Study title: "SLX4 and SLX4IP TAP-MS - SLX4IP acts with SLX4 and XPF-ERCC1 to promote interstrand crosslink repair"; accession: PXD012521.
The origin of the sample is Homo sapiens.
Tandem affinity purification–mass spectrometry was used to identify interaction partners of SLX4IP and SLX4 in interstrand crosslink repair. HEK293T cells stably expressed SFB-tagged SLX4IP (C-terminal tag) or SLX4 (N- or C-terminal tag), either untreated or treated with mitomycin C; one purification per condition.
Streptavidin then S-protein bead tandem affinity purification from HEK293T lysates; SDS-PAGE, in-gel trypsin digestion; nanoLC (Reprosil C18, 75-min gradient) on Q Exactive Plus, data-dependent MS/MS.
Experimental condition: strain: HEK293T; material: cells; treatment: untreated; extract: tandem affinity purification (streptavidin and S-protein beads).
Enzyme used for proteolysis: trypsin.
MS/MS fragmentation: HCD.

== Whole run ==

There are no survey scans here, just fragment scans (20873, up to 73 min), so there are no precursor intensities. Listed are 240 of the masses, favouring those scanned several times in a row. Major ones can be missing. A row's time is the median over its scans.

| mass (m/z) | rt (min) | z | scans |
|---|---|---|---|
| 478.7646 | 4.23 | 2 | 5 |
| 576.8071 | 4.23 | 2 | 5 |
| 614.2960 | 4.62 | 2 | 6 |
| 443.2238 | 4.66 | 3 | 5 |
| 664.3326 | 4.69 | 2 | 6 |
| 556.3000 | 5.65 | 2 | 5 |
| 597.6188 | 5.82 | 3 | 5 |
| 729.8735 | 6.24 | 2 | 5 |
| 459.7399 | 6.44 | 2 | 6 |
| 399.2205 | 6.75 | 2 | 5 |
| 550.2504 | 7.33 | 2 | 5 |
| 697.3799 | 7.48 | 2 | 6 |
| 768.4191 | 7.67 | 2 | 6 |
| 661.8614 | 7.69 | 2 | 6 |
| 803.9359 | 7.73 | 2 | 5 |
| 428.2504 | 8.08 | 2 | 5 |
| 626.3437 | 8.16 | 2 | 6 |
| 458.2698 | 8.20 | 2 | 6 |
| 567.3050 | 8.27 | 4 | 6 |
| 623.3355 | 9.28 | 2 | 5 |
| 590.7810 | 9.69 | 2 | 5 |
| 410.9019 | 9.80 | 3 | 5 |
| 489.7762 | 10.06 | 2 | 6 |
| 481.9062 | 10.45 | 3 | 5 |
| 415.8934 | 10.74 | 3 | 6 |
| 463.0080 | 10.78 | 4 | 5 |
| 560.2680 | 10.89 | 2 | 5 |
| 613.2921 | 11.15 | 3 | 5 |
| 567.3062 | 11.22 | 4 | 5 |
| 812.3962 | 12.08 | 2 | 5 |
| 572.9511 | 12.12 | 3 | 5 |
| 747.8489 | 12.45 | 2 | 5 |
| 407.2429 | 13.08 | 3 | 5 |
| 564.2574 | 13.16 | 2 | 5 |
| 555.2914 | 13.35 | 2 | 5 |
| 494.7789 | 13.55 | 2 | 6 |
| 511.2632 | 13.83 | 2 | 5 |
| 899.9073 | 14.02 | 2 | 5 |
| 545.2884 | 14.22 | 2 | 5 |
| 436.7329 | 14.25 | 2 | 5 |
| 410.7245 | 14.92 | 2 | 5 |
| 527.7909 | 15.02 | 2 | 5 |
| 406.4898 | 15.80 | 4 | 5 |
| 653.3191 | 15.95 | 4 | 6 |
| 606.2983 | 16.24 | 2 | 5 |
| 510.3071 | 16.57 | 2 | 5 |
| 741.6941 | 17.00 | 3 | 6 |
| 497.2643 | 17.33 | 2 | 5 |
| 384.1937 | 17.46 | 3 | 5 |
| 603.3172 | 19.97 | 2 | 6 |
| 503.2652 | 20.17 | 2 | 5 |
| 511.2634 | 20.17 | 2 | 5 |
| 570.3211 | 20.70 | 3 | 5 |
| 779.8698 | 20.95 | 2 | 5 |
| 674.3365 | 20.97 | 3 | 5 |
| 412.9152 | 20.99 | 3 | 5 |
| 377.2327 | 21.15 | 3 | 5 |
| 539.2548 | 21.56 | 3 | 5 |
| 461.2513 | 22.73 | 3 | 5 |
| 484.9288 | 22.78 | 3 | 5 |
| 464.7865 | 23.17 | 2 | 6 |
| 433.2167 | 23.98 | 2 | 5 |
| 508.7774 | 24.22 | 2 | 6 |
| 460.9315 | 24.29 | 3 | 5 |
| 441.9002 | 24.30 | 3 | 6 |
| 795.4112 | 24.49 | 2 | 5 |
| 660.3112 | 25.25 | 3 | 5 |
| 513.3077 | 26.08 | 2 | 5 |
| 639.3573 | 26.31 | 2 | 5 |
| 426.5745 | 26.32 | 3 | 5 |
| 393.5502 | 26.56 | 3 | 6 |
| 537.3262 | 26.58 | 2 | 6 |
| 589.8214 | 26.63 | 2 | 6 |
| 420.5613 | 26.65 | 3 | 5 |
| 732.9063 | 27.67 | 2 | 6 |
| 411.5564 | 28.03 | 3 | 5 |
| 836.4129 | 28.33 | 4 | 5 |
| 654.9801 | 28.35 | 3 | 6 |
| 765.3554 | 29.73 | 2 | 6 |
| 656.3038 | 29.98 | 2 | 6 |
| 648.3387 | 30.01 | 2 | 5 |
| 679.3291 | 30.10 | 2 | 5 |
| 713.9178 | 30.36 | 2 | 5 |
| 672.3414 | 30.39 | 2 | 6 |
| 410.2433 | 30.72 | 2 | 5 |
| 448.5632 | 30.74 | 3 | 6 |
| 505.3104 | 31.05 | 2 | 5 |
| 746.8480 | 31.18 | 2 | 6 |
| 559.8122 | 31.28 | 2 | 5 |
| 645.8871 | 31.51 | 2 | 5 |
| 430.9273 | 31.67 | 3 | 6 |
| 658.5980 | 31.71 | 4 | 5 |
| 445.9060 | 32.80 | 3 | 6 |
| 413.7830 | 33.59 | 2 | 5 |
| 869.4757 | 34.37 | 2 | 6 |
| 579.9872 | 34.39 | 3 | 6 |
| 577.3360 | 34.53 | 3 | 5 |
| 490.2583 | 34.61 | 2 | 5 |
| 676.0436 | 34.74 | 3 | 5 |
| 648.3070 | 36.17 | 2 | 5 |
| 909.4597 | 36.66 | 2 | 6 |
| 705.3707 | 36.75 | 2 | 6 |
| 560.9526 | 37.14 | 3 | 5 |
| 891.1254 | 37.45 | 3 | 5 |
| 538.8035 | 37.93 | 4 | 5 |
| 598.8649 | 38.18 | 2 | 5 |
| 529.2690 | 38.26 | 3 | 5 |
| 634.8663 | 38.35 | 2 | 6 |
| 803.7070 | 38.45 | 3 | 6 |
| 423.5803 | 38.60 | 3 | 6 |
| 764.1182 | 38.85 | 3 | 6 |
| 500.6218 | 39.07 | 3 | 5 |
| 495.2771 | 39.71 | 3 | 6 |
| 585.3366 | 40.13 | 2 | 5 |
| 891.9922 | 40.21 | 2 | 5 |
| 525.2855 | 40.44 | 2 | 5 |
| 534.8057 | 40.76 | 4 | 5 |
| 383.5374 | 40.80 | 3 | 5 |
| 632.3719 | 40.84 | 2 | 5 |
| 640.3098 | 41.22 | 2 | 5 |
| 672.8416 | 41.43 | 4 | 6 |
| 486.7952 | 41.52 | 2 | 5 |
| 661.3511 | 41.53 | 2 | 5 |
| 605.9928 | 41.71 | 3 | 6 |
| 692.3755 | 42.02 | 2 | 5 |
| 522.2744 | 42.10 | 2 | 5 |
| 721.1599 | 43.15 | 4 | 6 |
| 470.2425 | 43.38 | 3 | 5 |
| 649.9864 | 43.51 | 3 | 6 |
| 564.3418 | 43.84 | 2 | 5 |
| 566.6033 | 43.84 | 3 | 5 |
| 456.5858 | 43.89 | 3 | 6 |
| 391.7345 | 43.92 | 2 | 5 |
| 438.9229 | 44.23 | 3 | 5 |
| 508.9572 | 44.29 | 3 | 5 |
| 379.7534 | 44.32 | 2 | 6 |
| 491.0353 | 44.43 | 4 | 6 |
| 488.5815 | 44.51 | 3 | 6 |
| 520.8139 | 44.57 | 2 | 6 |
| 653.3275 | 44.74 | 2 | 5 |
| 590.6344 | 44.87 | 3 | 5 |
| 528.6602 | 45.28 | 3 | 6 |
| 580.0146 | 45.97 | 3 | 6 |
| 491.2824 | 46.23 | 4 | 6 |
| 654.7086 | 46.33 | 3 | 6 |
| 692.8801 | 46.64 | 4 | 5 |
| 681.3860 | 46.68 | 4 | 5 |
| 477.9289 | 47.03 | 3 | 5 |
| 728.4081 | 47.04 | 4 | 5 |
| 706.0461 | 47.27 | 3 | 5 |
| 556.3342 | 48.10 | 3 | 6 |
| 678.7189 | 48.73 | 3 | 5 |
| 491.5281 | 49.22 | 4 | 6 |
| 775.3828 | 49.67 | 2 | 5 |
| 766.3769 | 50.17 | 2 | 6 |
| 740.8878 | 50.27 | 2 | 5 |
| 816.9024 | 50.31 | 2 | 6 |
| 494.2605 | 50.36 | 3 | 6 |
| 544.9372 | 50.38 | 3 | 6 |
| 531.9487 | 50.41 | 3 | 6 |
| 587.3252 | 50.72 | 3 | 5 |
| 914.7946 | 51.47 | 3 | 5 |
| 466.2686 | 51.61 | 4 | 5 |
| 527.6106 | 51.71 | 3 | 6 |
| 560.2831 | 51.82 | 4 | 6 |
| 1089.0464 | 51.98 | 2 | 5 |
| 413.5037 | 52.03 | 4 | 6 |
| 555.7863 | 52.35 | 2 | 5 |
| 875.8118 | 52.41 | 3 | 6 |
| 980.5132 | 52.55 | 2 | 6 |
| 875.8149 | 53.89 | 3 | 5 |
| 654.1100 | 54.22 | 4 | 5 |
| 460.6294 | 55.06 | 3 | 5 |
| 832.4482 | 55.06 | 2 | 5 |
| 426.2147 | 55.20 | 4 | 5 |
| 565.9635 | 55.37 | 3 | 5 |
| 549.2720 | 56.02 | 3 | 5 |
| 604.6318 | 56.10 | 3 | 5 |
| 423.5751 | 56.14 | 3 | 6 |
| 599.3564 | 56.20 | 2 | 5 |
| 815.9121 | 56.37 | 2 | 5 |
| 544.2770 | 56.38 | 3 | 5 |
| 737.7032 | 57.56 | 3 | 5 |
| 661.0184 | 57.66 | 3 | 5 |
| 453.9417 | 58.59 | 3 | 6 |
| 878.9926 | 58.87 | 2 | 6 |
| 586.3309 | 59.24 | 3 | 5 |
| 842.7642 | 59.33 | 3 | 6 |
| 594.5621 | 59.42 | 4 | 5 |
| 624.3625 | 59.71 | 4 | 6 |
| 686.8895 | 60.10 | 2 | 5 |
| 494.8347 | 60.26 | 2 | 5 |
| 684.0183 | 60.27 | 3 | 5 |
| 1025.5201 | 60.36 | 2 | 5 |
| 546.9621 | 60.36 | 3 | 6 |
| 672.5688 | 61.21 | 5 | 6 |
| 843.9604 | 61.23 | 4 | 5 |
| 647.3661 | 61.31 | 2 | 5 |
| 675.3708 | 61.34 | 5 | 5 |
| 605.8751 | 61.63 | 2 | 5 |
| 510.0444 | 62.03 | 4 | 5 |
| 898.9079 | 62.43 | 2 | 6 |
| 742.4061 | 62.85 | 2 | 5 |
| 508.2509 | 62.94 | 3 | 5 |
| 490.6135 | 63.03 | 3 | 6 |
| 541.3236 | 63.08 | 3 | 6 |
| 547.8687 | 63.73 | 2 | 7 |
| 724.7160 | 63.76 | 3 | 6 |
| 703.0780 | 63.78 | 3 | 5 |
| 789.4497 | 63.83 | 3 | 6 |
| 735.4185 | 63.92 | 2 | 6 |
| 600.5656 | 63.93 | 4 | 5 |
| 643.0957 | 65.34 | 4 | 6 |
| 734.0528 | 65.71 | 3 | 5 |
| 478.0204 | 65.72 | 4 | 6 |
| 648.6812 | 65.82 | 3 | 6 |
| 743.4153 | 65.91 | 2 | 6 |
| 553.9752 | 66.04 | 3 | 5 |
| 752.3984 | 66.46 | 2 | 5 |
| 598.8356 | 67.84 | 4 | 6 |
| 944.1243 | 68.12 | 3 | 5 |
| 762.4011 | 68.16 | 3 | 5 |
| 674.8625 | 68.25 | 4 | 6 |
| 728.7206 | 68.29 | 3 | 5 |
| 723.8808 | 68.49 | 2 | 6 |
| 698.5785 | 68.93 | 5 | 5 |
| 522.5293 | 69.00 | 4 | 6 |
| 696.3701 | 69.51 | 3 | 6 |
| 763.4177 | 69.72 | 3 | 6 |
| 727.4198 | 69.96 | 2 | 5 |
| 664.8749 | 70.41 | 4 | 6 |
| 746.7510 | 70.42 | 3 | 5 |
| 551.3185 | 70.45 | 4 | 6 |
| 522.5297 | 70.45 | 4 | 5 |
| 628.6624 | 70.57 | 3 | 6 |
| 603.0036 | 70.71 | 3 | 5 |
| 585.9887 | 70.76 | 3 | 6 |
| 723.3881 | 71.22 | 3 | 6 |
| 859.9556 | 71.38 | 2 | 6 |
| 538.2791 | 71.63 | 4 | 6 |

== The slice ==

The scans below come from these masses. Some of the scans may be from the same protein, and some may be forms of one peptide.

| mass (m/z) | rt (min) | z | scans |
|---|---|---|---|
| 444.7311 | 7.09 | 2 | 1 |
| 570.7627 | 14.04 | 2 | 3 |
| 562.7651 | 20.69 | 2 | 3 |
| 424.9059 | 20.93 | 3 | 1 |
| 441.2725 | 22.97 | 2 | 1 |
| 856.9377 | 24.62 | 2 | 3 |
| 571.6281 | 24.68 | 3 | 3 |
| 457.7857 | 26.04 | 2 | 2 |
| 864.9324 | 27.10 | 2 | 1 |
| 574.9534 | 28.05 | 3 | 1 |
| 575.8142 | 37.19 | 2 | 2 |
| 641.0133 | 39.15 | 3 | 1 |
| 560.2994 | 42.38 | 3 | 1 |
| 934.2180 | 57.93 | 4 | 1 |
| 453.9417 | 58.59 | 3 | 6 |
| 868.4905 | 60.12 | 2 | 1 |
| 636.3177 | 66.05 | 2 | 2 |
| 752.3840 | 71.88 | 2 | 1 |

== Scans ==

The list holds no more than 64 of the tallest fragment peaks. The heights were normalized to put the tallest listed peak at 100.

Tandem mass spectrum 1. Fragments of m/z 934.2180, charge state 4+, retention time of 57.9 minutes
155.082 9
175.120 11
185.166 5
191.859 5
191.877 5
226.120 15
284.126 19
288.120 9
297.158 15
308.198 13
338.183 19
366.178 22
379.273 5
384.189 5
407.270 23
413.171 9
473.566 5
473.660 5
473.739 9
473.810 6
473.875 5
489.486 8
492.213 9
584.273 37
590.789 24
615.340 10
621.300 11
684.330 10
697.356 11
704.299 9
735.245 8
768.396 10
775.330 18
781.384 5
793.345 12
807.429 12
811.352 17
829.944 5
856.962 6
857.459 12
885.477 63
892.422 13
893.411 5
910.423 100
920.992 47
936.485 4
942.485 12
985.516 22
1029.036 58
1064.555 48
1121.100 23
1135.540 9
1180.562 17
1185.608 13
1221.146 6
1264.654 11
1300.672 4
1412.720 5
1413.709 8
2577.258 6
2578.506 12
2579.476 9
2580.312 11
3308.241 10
Ions assigned: {"910.423": "b9", "885.477": "y15²⁺", "1029.036": "y18²⁺", "1064.555": "y19²⁺", "920.992": "y16²⁺", "1121.100": "y20²⁺", "985.516": "y17²⁺", "338.183": "y2", "284.126": "internal PGE", "811.352": "b8", "226.120": "internal QP", "297.158": "internal PGAA", "892.422": "b9-H2O", "1185.608": "y21²⁺", "807.429": "y13²⁺", "793.345": "b8-H2O", "175.120": "y1", "621.300": "y5", "1264.654": "y23²⁺", "615.340": "y10²⁺", "155.082": "internal PG", "288.120": "internal SAE", "413.171": "internal PGEE", "1135.540": "b12", "492.213": "b5-H2O", "1221.146": "y22²⁺", "856.962": "y14²⁺", "1412.720": "y27²⁺", "384.189": "internal PGAAS"}
Proposed peptide: EPPGEETAVPGAASAELASEAGVQQQPLELRPGEYR (99%)

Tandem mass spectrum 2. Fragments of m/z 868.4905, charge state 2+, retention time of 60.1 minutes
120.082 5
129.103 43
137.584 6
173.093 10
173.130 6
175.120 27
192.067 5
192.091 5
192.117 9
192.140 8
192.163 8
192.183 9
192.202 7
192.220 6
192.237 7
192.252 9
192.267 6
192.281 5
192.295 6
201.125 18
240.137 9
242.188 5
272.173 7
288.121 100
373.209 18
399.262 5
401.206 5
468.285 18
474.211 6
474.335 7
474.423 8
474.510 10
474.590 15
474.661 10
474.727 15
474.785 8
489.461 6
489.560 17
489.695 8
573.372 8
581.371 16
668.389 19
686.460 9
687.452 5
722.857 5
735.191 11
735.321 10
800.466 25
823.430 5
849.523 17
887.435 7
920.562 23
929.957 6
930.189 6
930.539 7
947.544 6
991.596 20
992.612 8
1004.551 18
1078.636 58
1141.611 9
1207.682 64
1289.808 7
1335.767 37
Ions assigned: {"288.121": "b3", "1207.682": "y11", "1078.636": "y10", "1335.767": "y12", "175.120": "y1", "920.562": "y8", "991.596": "y9", "668.389": "y12²⁺", "373.209": "a4", "849.523": "y7", "173.093": "b2", "686.460": "y6", "573.372": "y5", "242.188": "internal IK", "401.206": "b4", "399.262": "internal ALLT"}
Proposed peptide: TADIKESAAYLALLTR (99%)

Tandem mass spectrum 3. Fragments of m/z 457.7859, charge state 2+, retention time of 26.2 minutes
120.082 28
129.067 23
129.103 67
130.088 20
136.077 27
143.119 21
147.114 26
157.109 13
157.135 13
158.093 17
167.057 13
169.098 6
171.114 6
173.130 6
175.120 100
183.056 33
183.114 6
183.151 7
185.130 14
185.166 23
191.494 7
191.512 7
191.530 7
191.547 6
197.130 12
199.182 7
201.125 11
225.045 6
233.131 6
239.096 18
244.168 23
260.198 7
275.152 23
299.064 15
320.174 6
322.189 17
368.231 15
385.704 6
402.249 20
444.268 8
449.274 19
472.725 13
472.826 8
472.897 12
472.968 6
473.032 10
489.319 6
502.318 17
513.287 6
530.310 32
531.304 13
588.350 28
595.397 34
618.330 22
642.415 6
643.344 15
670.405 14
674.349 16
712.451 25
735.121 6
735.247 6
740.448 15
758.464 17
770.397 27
Ions assigned: {"175.120": "y1", "595.397": "y5", "530.310": "b4", "136.077": "immonium Y", "712.451": "a6", "449.274": "precursor-NH3²⁺", "758.464": "y6", "502.318": "a4", "158.093": "y1-NH3", "368.231": "y3-NH3", "740.448": "b6", "157.109": "y1-H2O", "320.174": "b2", "513.287": "b4-NH3"}
Proposed peptide: RYPLPLR (95%)

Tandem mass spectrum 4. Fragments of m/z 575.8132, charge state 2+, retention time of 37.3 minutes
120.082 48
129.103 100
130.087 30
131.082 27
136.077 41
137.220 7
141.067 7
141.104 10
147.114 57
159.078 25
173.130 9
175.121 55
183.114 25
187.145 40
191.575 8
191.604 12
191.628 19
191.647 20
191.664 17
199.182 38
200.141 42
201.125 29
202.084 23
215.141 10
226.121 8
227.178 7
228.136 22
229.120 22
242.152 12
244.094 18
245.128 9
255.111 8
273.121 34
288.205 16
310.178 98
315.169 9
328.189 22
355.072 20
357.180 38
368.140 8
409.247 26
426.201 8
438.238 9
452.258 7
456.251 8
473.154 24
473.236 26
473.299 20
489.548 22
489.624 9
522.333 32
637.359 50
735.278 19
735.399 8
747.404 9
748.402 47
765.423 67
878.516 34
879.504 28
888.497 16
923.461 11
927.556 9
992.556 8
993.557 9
Ions assigned: {"129.103": "y1-H2O", "310.178": "y2", "765.423": "y6", "147.114": "y1", "637.359": "y5", "136.077": "immonium Y", "357.180": "internal LQD", "273.121": "b3", "522.333": "y4", "130.087": "y1-NH3", "131.082": "a2", "409.247": "y3", "159.078": "b2", "328.189": "internal DLV", "747.404": "y6-H2O", "315.169": "internal SNL", "993.557": "y8 isotope", "245.128": "a3", "992.556": "y8", "255.111": "b3-H2O", "456.251": "internal QDLV", "141.067": "b2-H2O"}
Proposed peptide: ASNLQDLVYK (99%)

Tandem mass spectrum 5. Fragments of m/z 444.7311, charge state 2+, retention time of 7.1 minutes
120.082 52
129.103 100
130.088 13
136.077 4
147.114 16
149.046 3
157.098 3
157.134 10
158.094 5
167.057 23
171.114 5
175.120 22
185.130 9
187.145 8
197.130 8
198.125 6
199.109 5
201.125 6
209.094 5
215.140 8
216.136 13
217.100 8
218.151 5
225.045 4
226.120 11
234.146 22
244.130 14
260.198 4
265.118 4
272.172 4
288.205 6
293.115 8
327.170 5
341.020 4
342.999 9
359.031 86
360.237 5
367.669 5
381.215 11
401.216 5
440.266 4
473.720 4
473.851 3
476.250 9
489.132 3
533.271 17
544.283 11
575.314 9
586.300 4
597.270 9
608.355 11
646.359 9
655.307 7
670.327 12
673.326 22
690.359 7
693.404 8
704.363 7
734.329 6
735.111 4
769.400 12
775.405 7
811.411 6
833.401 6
Ions assigned: {"129.103": "y1-H2O", "120.082": "immonium F", "234.146": "y2", "673.326": "y5", "147.114": "y1", "216.136": "b2", "130.088": "y1-NH3", "544.283": "y4", "381.215": "y3", "655.307": "b5", "198.125": "b2-H2O", "401.216": "y6²⁺", "327.170": "b3-H2O", "199.109": "b2-NH3", "136.077": "immonium Y"}
Proposed peptide: SKEYFSK (95%)

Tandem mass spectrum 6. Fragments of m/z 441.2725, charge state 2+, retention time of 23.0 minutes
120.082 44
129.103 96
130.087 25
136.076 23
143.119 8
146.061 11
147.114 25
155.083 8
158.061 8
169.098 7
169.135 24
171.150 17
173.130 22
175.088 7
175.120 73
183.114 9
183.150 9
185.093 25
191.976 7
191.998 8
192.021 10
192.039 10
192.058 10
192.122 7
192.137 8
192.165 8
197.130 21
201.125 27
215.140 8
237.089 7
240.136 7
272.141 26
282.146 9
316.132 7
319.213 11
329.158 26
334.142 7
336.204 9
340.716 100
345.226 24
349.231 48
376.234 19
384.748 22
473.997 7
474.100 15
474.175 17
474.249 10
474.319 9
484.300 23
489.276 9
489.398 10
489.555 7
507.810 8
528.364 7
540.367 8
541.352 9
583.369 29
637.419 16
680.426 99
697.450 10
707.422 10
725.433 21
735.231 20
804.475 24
Ions assigned: {"340.716": "y6-NH3²⁺", "680.426": "y6-NH3", "175.120": "y1", "349.231": "y6²⁺", "583.369": "y5-NH3", "185.093": "b2", "345.226": "y3", "484.300": "y4-NH3", "384.748": "y7²⁺", "376.234": "y7-NH3²⁺", "697.450": "y6", "707.422": "b7", "282.146": "b3"}
Proposed peptide: [Acetyl]-AAPVRLGR (98%)

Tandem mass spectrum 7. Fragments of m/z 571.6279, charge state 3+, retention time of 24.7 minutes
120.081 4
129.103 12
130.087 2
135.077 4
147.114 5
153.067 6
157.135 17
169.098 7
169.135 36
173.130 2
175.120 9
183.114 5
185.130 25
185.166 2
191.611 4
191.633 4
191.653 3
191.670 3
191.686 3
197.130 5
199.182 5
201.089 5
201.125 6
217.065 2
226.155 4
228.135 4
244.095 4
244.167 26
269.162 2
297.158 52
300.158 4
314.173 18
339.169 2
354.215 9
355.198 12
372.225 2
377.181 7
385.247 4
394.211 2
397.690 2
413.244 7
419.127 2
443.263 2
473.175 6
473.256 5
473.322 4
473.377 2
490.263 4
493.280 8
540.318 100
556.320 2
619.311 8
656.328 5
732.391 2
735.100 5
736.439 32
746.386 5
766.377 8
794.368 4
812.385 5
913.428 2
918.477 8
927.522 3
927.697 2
Ions assigned: {"540.318": "y5", "297.158": "internal PAQ", "169.135": "internal PV-CO", "736.439": "y7", "244.167": "y2", "185.130": "b2", "314.173": "b3", "157.135": "a2", "129.103": "y1-H2O", "355.198": "y3-NH3", "354.215": "y3-H2O", "493.280": "internal PVPAQ", "413.244": "b4", "169.098": "internal PA", "197.130": "internal PV", "656.328": "b6", "201.089": "internal AE", "147.114": "y1", "812.385": "b8-H2O", "226.155": "y2-H2O", "244.095": "internal QD", "228.135": "internal VQ", "300.158": "internal AEV", "385.247": "a4", "394.211": "internal PAQP", "913.428": "b9-CH4SO", "443.263": "y4", "130.087": "y1-NH3", "372.225": "y3"}
Proposed peptide: LAEVQDSSM[Oxidation]PVPAQPK (99%)
Probable second peptide in the scan: NNM[Oxidation]FEISDR, 2+, precursor 571.26. Ions: y1 175.120, y3 377.181, y4 490.263, y5 619.311, y6 766.377

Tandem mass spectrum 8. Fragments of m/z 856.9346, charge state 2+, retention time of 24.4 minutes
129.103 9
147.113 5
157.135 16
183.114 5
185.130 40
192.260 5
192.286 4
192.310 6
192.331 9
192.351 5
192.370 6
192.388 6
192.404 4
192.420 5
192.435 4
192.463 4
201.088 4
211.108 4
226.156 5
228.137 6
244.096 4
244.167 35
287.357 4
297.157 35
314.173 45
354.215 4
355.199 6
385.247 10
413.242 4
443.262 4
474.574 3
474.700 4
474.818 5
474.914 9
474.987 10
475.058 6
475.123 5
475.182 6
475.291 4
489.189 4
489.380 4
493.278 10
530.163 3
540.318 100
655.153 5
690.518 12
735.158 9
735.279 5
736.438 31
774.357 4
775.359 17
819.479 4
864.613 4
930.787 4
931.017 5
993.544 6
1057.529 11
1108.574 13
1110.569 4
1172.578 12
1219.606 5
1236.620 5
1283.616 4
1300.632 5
Same neutral mass as scan 7, at another charge and at about the same time. Shared peaks include scan 7's b2, b3, b4, y1, y2, y4, y5 and y7.
Ions assigned: {"540.318": "y5", "314.173": "b3", "185.130": "b2", "297.157": "internal PAQ", "244.167": "y2", "736.438": "y7", "157.135": "a2", "1108.574": "y11-CH4SO", "1172.578": "y11", "1057.529": "y10", "385.247": "a4", "493.278": "internal PVPAQ", "129.103": "y1-H2O", "355.199": "y3-NH3", "228.137": "internal VQ", "993.544": "y10-CH4SO", "1300.632": "y12", "226.156": "y2-H2O", "147.113": "y1", "413.242": "b4", "819.479": "y8-CH4SO", "201.088": "internal AE", "244.096": "internal QD", "354.215": "y3-H2O", "1283.616": "y12-NH3", "443.262": "y4"}
Proposed peptide: LAEVQDSSM[Oxidation]PVPAQPK (99%)

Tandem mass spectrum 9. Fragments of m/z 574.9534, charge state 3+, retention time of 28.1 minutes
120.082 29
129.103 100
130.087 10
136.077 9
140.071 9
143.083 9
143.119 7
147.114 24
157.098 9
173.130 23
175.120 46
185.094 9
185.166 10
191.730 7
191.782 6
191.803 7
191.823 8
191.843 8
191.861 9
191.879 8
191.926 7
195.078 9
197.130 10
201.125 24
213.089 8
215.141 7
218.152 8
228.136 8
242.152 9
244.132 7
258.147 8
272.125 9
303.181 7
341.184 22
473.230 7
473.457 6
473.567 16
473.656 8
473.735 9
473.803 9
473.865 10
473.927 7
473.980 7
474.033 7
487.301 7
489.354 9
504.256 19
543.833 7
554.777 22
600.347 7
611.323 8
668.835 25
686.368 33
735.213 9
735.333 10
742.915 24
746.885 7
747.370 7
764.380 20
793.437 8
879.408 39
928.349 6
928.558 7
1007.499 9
Ions assigned: {"175.120": "y1", "879.408": "y7", "668.835": "y11²⁺", "554.777": "y9²⁺", "764.380": "y6", "504.256": "y8²⁺", "272.125": "internal GVD", "1007.499": "y8", "258.147": "internal TGV", "611.323": "y10²⁺", "213.089": "b2-H2O", "303.181": "y2", "487.301": "y4", "746.885": "y13²⁺"}
Proposed peptide: ETGVDLTKDNM[Dioxidation]ALQR (90%)

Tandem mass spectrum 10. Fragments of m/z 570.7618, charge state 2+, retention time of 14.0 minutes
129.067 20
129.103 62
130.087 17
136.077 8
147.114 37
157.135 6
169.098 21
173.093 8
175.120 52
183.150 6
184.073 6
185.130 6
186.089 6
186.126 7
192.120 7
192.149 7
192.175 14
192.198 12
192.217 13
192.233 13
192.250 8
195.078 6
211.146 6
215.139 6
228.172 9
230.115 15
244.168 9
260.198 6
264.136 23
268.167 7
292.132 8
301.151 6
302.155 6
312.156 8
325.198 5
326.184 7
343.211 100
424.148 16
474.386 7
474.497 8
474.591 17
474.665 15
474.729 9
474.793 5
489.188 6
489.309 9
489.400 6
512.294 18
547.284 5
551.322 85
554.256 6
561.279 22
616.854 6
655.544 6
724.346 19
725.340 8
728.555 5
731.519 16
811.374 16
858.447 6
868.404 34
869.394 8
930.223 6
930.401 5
Ions assigned: {"343.211": "y3", "175.120": "y1", "868.404": "y7", "561.279": "y4", "129.067": "b2", "724.346": "y5", "811.374": "y6", "136.077": "immonium Y", "326.184": "y3-NH3", "186.089": "b3", "325.198": "y3-H2O"}
Proposed peptide: AGGSGSYW[Dioxidation]PAR (90%)

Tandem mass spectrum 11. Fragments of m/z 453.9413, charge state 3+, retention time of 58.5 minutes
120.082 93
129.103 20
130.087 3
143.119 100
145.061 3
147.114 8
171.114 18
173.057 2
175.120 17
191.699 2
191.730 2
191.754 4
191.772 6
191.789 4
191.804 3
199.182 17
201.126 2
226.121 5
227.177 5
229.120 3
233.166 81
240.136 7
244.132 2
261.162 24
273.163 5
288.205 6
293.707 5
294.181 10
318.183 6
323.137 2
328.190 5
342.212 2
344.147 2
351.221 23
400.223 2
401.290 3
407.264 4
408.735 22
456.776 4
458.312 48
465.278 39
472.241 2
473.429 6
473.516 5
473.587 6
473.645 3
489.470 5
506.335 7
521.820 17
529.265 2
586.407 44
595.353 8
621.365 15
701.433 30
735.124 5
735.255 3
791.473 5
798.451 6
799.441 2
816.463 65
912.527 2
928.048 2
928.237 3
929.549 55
Ions assigned: {"143.119": "a2", "120.082": "immonium F", "233.166": "internal LF-CO", "816.463": "y7", "929.549": "y8", "458.312": "y4", "586.407": "y5", "465.278": "y8²⁺", "701.433": "y6", "261.162": "internal LF", "351.221": "y6²⁺", "408.735": "y7²⁺", "171.114": "b2", "199.182": "internal II-CO", "521.820": "y9²⁺", "175.120": "y1", "595.353": "y10²⁺", "318.183": "b3", "798.451": "y7-H2O", "288.205": "y2", "293.707": "y5²⁺", "227.177": "internal II", "401.290": "y3", "229.120": "internal ID", "201.126": "internal ID-CO", "244.132": "internal DK", "799.441": "y7-NH3", "342.212": "y6-H2O²⁺", "472.241": "internal IDDK", "400.223": "y7-NH3²⁺", "344.147": "internal IDD", "912.527": "y8-NH3"}
Proposed peptide: GLFIIDDKGILR (99%)

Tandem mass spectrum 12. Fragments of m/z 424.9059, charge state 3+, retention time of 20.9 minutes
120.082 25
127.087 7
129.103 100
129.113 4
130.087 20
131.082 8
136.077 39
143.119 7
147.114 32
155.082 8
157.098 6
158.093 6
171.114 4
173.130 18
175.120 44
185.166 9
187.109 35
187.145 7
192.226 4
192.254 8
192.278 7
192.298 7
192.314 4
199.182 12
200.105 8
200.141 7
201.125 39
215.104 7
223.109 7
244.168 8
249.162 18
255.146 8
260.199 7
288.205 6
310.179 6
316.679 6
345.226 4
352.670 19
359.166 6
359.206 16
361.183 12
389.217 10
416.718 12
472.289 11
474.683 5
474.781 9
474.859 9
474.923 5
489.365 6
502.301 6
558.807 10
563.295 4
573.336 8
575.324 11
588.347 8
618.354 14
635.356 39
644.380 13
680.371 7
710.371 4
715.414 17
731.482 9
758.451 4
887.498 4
Ions assigned: {"129.103": "a2", "175.120": "y1", "715.414": "y7", "644.380": "y6", "389.217": "y3", "558.807": "y11²⁺", "573.336": "y5", "157.098": "b2", "502.301": "y4", "158.093": "y1-NH3", "129.113": "immonium R"}
Proposed peptide: GVSGEKAAALVDR (99%)

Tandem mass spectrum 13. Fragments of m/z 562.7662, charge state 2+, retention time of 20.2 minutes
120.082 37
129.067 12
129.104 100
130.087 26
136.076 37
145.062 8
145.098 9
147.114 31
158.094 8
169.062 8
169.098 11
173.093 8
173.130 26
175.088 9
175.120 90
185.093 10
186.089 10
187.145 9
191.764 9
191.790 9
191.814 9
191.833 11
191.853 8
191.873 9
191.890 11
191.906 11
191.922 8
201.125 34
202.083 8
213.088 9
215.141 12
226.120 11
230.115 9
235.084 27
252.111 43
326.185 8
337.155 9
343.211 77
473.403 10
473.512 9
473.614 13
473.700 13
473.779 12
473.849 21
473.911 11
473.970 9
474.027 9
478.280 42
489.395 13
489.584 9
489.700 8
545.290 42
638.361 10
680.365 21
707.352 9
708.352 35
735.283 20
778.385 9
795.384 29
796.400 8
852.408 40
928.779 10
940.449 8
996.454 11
Against scan 10, this peptide measures about 15.99 Da lighter. Shared peaks include scan 10's b2, b3, y1 and y3. Moved by the same mass: that scan's y4 to 545.290, y5 to 708.352, y6 to 795.384, y7 to 852.408.
Ions assigned: {"175.120": "y1", "343.211": "y3", "545.290": "y4", "852.408": "y7", "136.076": "immonium Y", "708.352": "y5", "795.384": "y6", "129.067": "b2", "996.454": "y9", "186.089": "b3", "326.185": "y3-NH3", "158.094": "a3", "202.083": "internal GGS"}
Proposed peptide: AGGSGSYW[Oxidation]PAR (75%); alternatively another sequence or form (25%)

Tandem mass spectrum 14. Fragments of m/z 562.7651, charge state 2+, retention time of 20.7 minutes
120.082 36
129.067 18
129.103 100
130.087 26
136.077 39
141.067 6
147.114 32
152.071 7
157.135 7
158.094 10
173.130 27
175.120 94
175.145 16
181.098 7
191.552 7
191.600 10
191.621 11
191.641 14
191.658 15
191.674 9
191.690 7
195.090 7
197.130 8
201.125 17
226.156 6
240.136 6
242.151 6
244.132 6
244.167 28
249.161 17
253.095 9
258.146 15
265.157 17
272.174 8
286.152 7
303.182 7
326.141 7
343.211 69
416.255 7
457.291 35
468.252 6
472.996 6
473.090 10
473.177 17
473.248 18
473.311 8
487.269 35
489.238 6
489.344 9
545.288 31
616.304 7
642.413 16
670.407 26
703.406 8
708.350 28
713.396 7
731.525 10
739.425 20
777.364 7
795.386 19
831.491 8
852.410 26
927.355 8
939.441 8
Compared with scan 10, this peptide measures about 15.99 Da lighter. Recurring here: that scan's b2, y1 and y3. Moved by the same mass: that scan's y4 to 545.288, y5 to 708.350, y6 to 795.386, y7 to 852.410.
Ions assigned: {"175.120": "y1", "343.211": "y3", "136.077": "immonium Y", "545.288": "y4", "708.350": "y5", "852.410": "y7", "795.386": "y6", "129.067": "b2", "158.094": "a3", "939.441": "y8"}
Proposed peptide: AGGSGSYW[Oxidation]PAR (75%); alternatively another sequence or form (25%)

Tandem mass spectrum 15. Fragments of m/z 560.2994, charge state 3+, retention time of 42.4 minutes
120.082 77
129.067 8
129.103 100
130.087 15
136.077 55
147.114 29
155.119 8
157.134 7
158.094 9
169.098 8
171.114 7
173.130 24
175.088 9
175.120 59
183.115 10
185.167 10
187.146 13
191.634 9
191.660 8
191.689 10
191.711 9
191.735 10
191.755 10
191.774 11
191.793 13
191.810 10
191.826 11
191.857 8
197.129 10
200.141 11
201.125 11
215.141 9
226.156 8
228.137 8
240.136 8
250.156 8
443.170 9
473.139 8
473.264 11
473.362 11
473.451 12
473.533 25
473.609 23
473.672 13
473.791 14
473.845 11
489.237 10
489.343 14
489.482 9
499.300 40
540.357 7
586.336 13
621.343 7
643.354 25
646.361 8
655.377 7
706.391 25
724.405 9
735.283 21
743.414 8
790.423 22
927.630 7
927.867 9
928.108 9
Ions assigned: {"120.082": "immonium F", "175.120": "y1", "499.300": "y5", "643.354": "y7", "790.423": "y8", "586.336": "y6", "200.141": "b2", "183.115": "b2-NH3", "724.405": "b7-H2O", "158.094": "y1-NH3", "228.137": "internal GGL", "250.156": "y5²⁺", "540.357": "b5", "655.377": "b6"}
Proposed peptide: KANLLDSM[Oxidation]FGSPGGLR (99%)

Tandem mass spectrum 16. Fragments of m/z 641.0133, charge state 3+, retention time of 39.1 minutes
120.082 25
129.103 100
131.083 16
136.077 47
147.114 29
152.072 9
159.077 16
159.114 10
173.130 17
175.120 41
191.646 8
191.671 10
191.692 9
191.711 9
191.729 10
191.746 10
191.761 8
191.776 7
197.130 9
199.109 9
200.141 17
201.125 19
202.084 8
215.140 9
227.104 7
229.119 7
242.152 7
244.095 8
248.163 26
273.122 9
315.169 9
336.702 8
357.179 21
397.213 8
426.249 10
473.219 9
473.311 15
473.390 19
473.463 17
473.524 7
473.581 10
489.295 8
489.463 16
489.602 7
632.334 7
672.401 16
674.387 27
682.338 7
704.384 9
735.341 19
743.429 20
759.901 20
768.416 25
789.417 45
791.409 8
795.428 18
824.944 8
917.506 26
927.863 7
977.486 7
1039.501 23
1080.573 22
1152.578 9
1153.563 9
Against scan 4, this peptide measures about 770.41 Da heavier. The peaks in common include that scan's b2, b3 and y1. Moved by the same mass: that scan's y2 to 1080.573 (y10 here).
Ions assigned: {"129.103": "y1-H2O", "136.077": "immonium Y", "789.417": "y8", "147.114": "y1", "674.387": "y7", "917.506": "y9", "248.163": "y2", "768.416": "y14²⁺", "1080.573": "y10", "357.179": "internal LQD", "759.901": "y14-NH3²⁺", "201.125": "y4-NH3²⁺", "159.077": "b2", "131.083": "a2", "273.122": "b3", "704.384": "y13²⁺", "315.169": "internal SNL", "824.944": "y15²⁺", "242.152": "internal AGI"}
Proposed peptide: ASNLQDLVYKN[Deamidated]GQAGITK (99%)

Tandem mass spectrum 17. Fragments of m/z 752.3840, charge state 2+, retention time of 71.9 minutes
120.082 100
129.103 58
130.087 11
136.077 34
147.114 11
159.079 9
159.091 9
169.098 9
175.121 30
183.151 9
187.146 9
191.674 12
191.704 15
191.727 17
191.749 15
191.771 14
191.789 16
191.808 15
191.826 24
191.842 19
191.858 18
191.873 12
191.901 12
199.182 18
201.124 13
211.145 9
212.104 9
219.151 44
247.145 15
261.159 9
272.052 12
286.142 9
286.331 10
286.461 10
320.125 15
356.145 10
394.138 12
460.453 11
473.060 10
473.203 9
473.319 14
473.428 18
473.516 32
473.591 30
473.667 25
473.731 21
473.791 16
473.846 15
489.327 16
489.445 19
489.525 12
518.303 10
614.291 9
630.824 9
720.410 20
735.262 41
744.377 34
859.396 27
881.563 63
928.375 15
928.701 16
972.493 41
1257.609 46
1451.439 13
Ions assigned: {"120.082": "immonium F", "1257.609": "y11", "219.151": "a2", "972.493": "y8", "744.377": "y6", "136.077": "immonium Y", "175.121": "y1", "859.396": "y7", "247.145": "b2", "320.125": "internal FGD", "286.142": "internal GDI"}
Proposed peptide: VFGDILDFAYTSR (90%)

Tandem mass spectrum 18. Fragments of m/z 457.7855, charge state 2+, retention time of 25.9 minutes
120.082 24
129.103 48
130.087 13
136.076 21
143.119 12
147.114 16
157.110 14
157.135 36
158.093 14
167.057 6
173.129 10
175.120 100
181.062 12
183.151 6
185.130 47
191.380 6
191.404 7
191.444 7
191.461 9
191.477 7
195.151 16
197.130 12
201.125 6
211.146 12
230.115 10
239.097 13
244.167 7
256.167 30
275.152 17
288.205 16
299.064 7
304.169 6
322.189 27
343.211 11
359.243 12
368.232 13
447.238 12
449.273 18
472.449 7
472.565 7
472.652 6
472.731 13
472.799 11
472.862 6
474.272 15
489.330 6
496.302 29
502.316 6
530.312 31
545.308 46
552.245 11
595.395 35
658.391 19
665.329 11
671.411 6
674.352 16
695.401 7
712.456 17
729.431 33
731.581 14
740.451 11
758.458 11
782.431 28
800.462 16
Same precursor as scan 3 and at about the same time. Recurring here: that scan's b4, b6, y1, y5 and y6.
Ions assigned: {"175.120": "y1", "595.395": "y5", "530.312": "b4", "136.076": "immonium Y", "449.273": "precursor-NH3²⁺", "712.456": "a6", "288.205": "y2", "157.110": "y1-H2O", "158.093": "y1-NH3", "368.232": "y3-NH3", "758.458": "y6", "740.451": "b6", "502.316": "a4"}
Proposed peptide: RYPLPLR (98%)
Probable second peptide in the scan: EDITQSAQHALR, 3+, precursor 456.90. Ions: y3 359.243, y4 496.302, y6 695.401, y7 782.431

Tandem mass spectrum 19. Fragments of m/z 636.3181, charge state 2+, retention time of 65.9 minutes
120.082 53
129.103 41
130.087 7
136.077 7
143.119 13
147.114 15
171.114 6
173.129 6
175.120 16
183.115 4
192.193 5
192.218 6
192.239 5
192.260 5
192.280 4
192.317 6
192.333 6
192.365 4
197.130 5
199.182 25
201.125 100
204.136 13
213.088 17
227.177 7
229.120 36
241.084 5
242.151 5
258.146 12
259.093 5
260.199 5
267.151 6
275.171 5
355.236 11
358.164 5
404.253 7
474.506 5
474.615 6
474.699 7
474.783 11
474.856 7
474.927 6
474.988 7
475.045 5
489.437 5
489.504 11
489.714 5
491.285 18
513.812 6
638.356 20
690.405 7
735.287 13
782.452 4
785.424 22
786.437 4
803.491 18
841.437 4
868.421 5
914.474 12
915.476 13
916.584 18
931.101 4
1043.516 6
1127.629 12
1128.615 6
Ions assigned: {"201.125": "a2", "120.082": "immonium F", "129.103": "y1-H2O", "229.120": "b2", "785.424": "y7", "638.356": "y6", "491.285": "y5", "147.114": "y1", "204.136": "y2", "915.476": "y8 isotope", "914.474": "y8", "258.146": "internal TVG", "404.253": "y4", "130.087": "y1-NH3", "1043.516": "y9", "358.164": "b3", "259.093": "internal EE", "241.084": "internal EE-H2O"}
Proposed peptide: DLEEFFSTVGK (99%)

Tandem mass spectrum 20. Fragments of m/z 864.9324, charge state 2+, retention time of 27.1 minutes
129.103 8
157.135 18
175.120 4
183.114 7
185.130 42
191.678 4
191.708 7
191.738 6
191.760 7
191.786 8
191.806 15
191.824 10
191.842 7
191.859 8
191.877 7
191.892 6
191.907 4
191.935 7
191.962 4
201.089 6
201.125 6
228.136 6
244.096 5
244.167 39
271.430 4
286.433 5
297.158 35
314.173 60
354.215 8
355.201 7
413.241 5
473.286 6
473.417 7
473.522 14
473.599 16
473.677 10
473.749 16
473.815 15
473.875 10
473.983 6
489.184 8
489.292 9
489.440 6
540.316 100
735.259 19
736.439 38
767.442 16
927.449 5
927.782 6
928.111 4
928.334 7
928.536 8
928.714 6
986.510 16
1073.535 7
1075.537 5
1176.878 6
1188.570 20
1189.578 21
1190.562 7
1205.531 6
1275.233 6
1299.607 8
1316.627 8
Compared with scan 7, this peptide measures about 15.99 Da heavier. The peaks in common include scan 7's b2, b3, b4, y2, y5 and y7.
Ions assigned: {"540.316": "y5", "314.173": "b3", "185.130": "b2", "244.167": "y2", "736.439": "y7", "297.158": "internal PAQ", "1189.578": "y11 isotope", "1188.570": "y11", "157.135": "a2", "986.510": "y9", "1316.627": "y12", "354.215": "y3-H2O", "129.103": "y1-H2O", "1299.607": "y12-NH3", "355.201": "y3-NH3", "1073.535": "y10", "228.136": "internal VQ", "201.089": "internal AE", "413.241": "b4", "244.096": "internal QD"}
Proposed peptide: LAEVQDSSM[Dioxidation]PVPAQPK (90%)

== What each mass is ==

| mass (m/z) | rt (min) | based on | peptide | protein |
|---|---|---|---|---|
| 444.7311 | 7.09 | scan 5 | SKEYFSK | PRDX1 (or a close relative) |
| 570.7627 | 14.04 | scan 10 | AGGSGSYW[Dioxidation]PAR | MUS81 |
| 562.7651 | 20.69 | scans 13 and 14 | AGGSGSYW[Oxidation]PAR (uncertain) | MUS81, if the peptide is right |
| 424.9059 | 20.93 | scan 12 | GVSGEKAAALVDR | MUS81 |
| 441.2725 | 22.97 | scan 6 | [Acetyl]-AAPVRLGR | MUS81 |
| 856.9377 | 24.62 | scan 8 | LAEVQDSSM[Oxidation]PVPAQPK | MUS81 |
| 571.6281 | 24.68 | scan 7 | LAEVQDSSM[Oxidation]PVPAQPK | MUS81 |
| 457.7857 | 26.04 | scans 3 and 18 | RYPLPLR | MUS81 |
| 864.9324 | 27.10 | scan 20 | LAEVQDSSM[Dioxidation]PVPAQPK | MUS81 |
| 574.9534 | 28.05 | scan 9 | ETGVDLTKDNM[Dioxidation]ALQR | HSPA9 |
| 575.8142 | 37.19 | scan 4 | ASNLQDLVYK | SMC2 |
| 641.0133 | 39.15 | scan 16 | ASNLQDLVYKN[Deamidated]GQAGITK | SMC2 |
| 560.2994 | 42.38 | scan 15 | KANLLDSM[Oxidation]FGSPGGLR | PATZ1 |
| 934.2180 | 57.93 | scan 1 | EPPGEETAVPGAASAELASEAGVQQQPLELRPGEYR | MUS81 |
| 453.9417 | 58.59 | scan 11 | GLFIIDDKGILR | PRDX1 (or a close relative) |
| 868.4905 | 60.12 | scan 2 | TADIKESAAYLALLTR | MUS81 |
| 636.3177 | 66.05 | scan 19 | DLEEFFSTVGK | RBM39 |
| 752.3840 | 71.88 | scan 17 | VFGDILDFAYTSR | PATZ1 |

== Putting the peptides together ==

- Scans 1, 2, 3, 6, 7, 8, 10, 12, 18 and 20: 7 peptides of Structure-specific endonuclease subunit MUS81 (MUS81, Q96NY9). These scans cover residues 2-9, 52-58, 108-134, 233-268, 402-417 and 484-496 of its 551 residues. Scans 13 and 14 may belong here too.
- Scans 4 and 16: 2 peptides of Structural maintenance of chromosomes protein 2 (SMC2, O95347). These scans cover residues 59-76 of its 1197 residues.
- Scans 5 and 11: 2 peptides of Peroxiredoxin-1 (PRDX1, Q06830). These scans cover residues 129-140 and 191-197 of its 199 residues. Each could also come from a close relative.
- Scans 15 and 17: 2 peptides of POZ-, AT hook-, and zinc finger-containing protein 1 (PATZ1, Q9HBE1). These scans cover residues 113-125 and 272-287 of its 687 residues.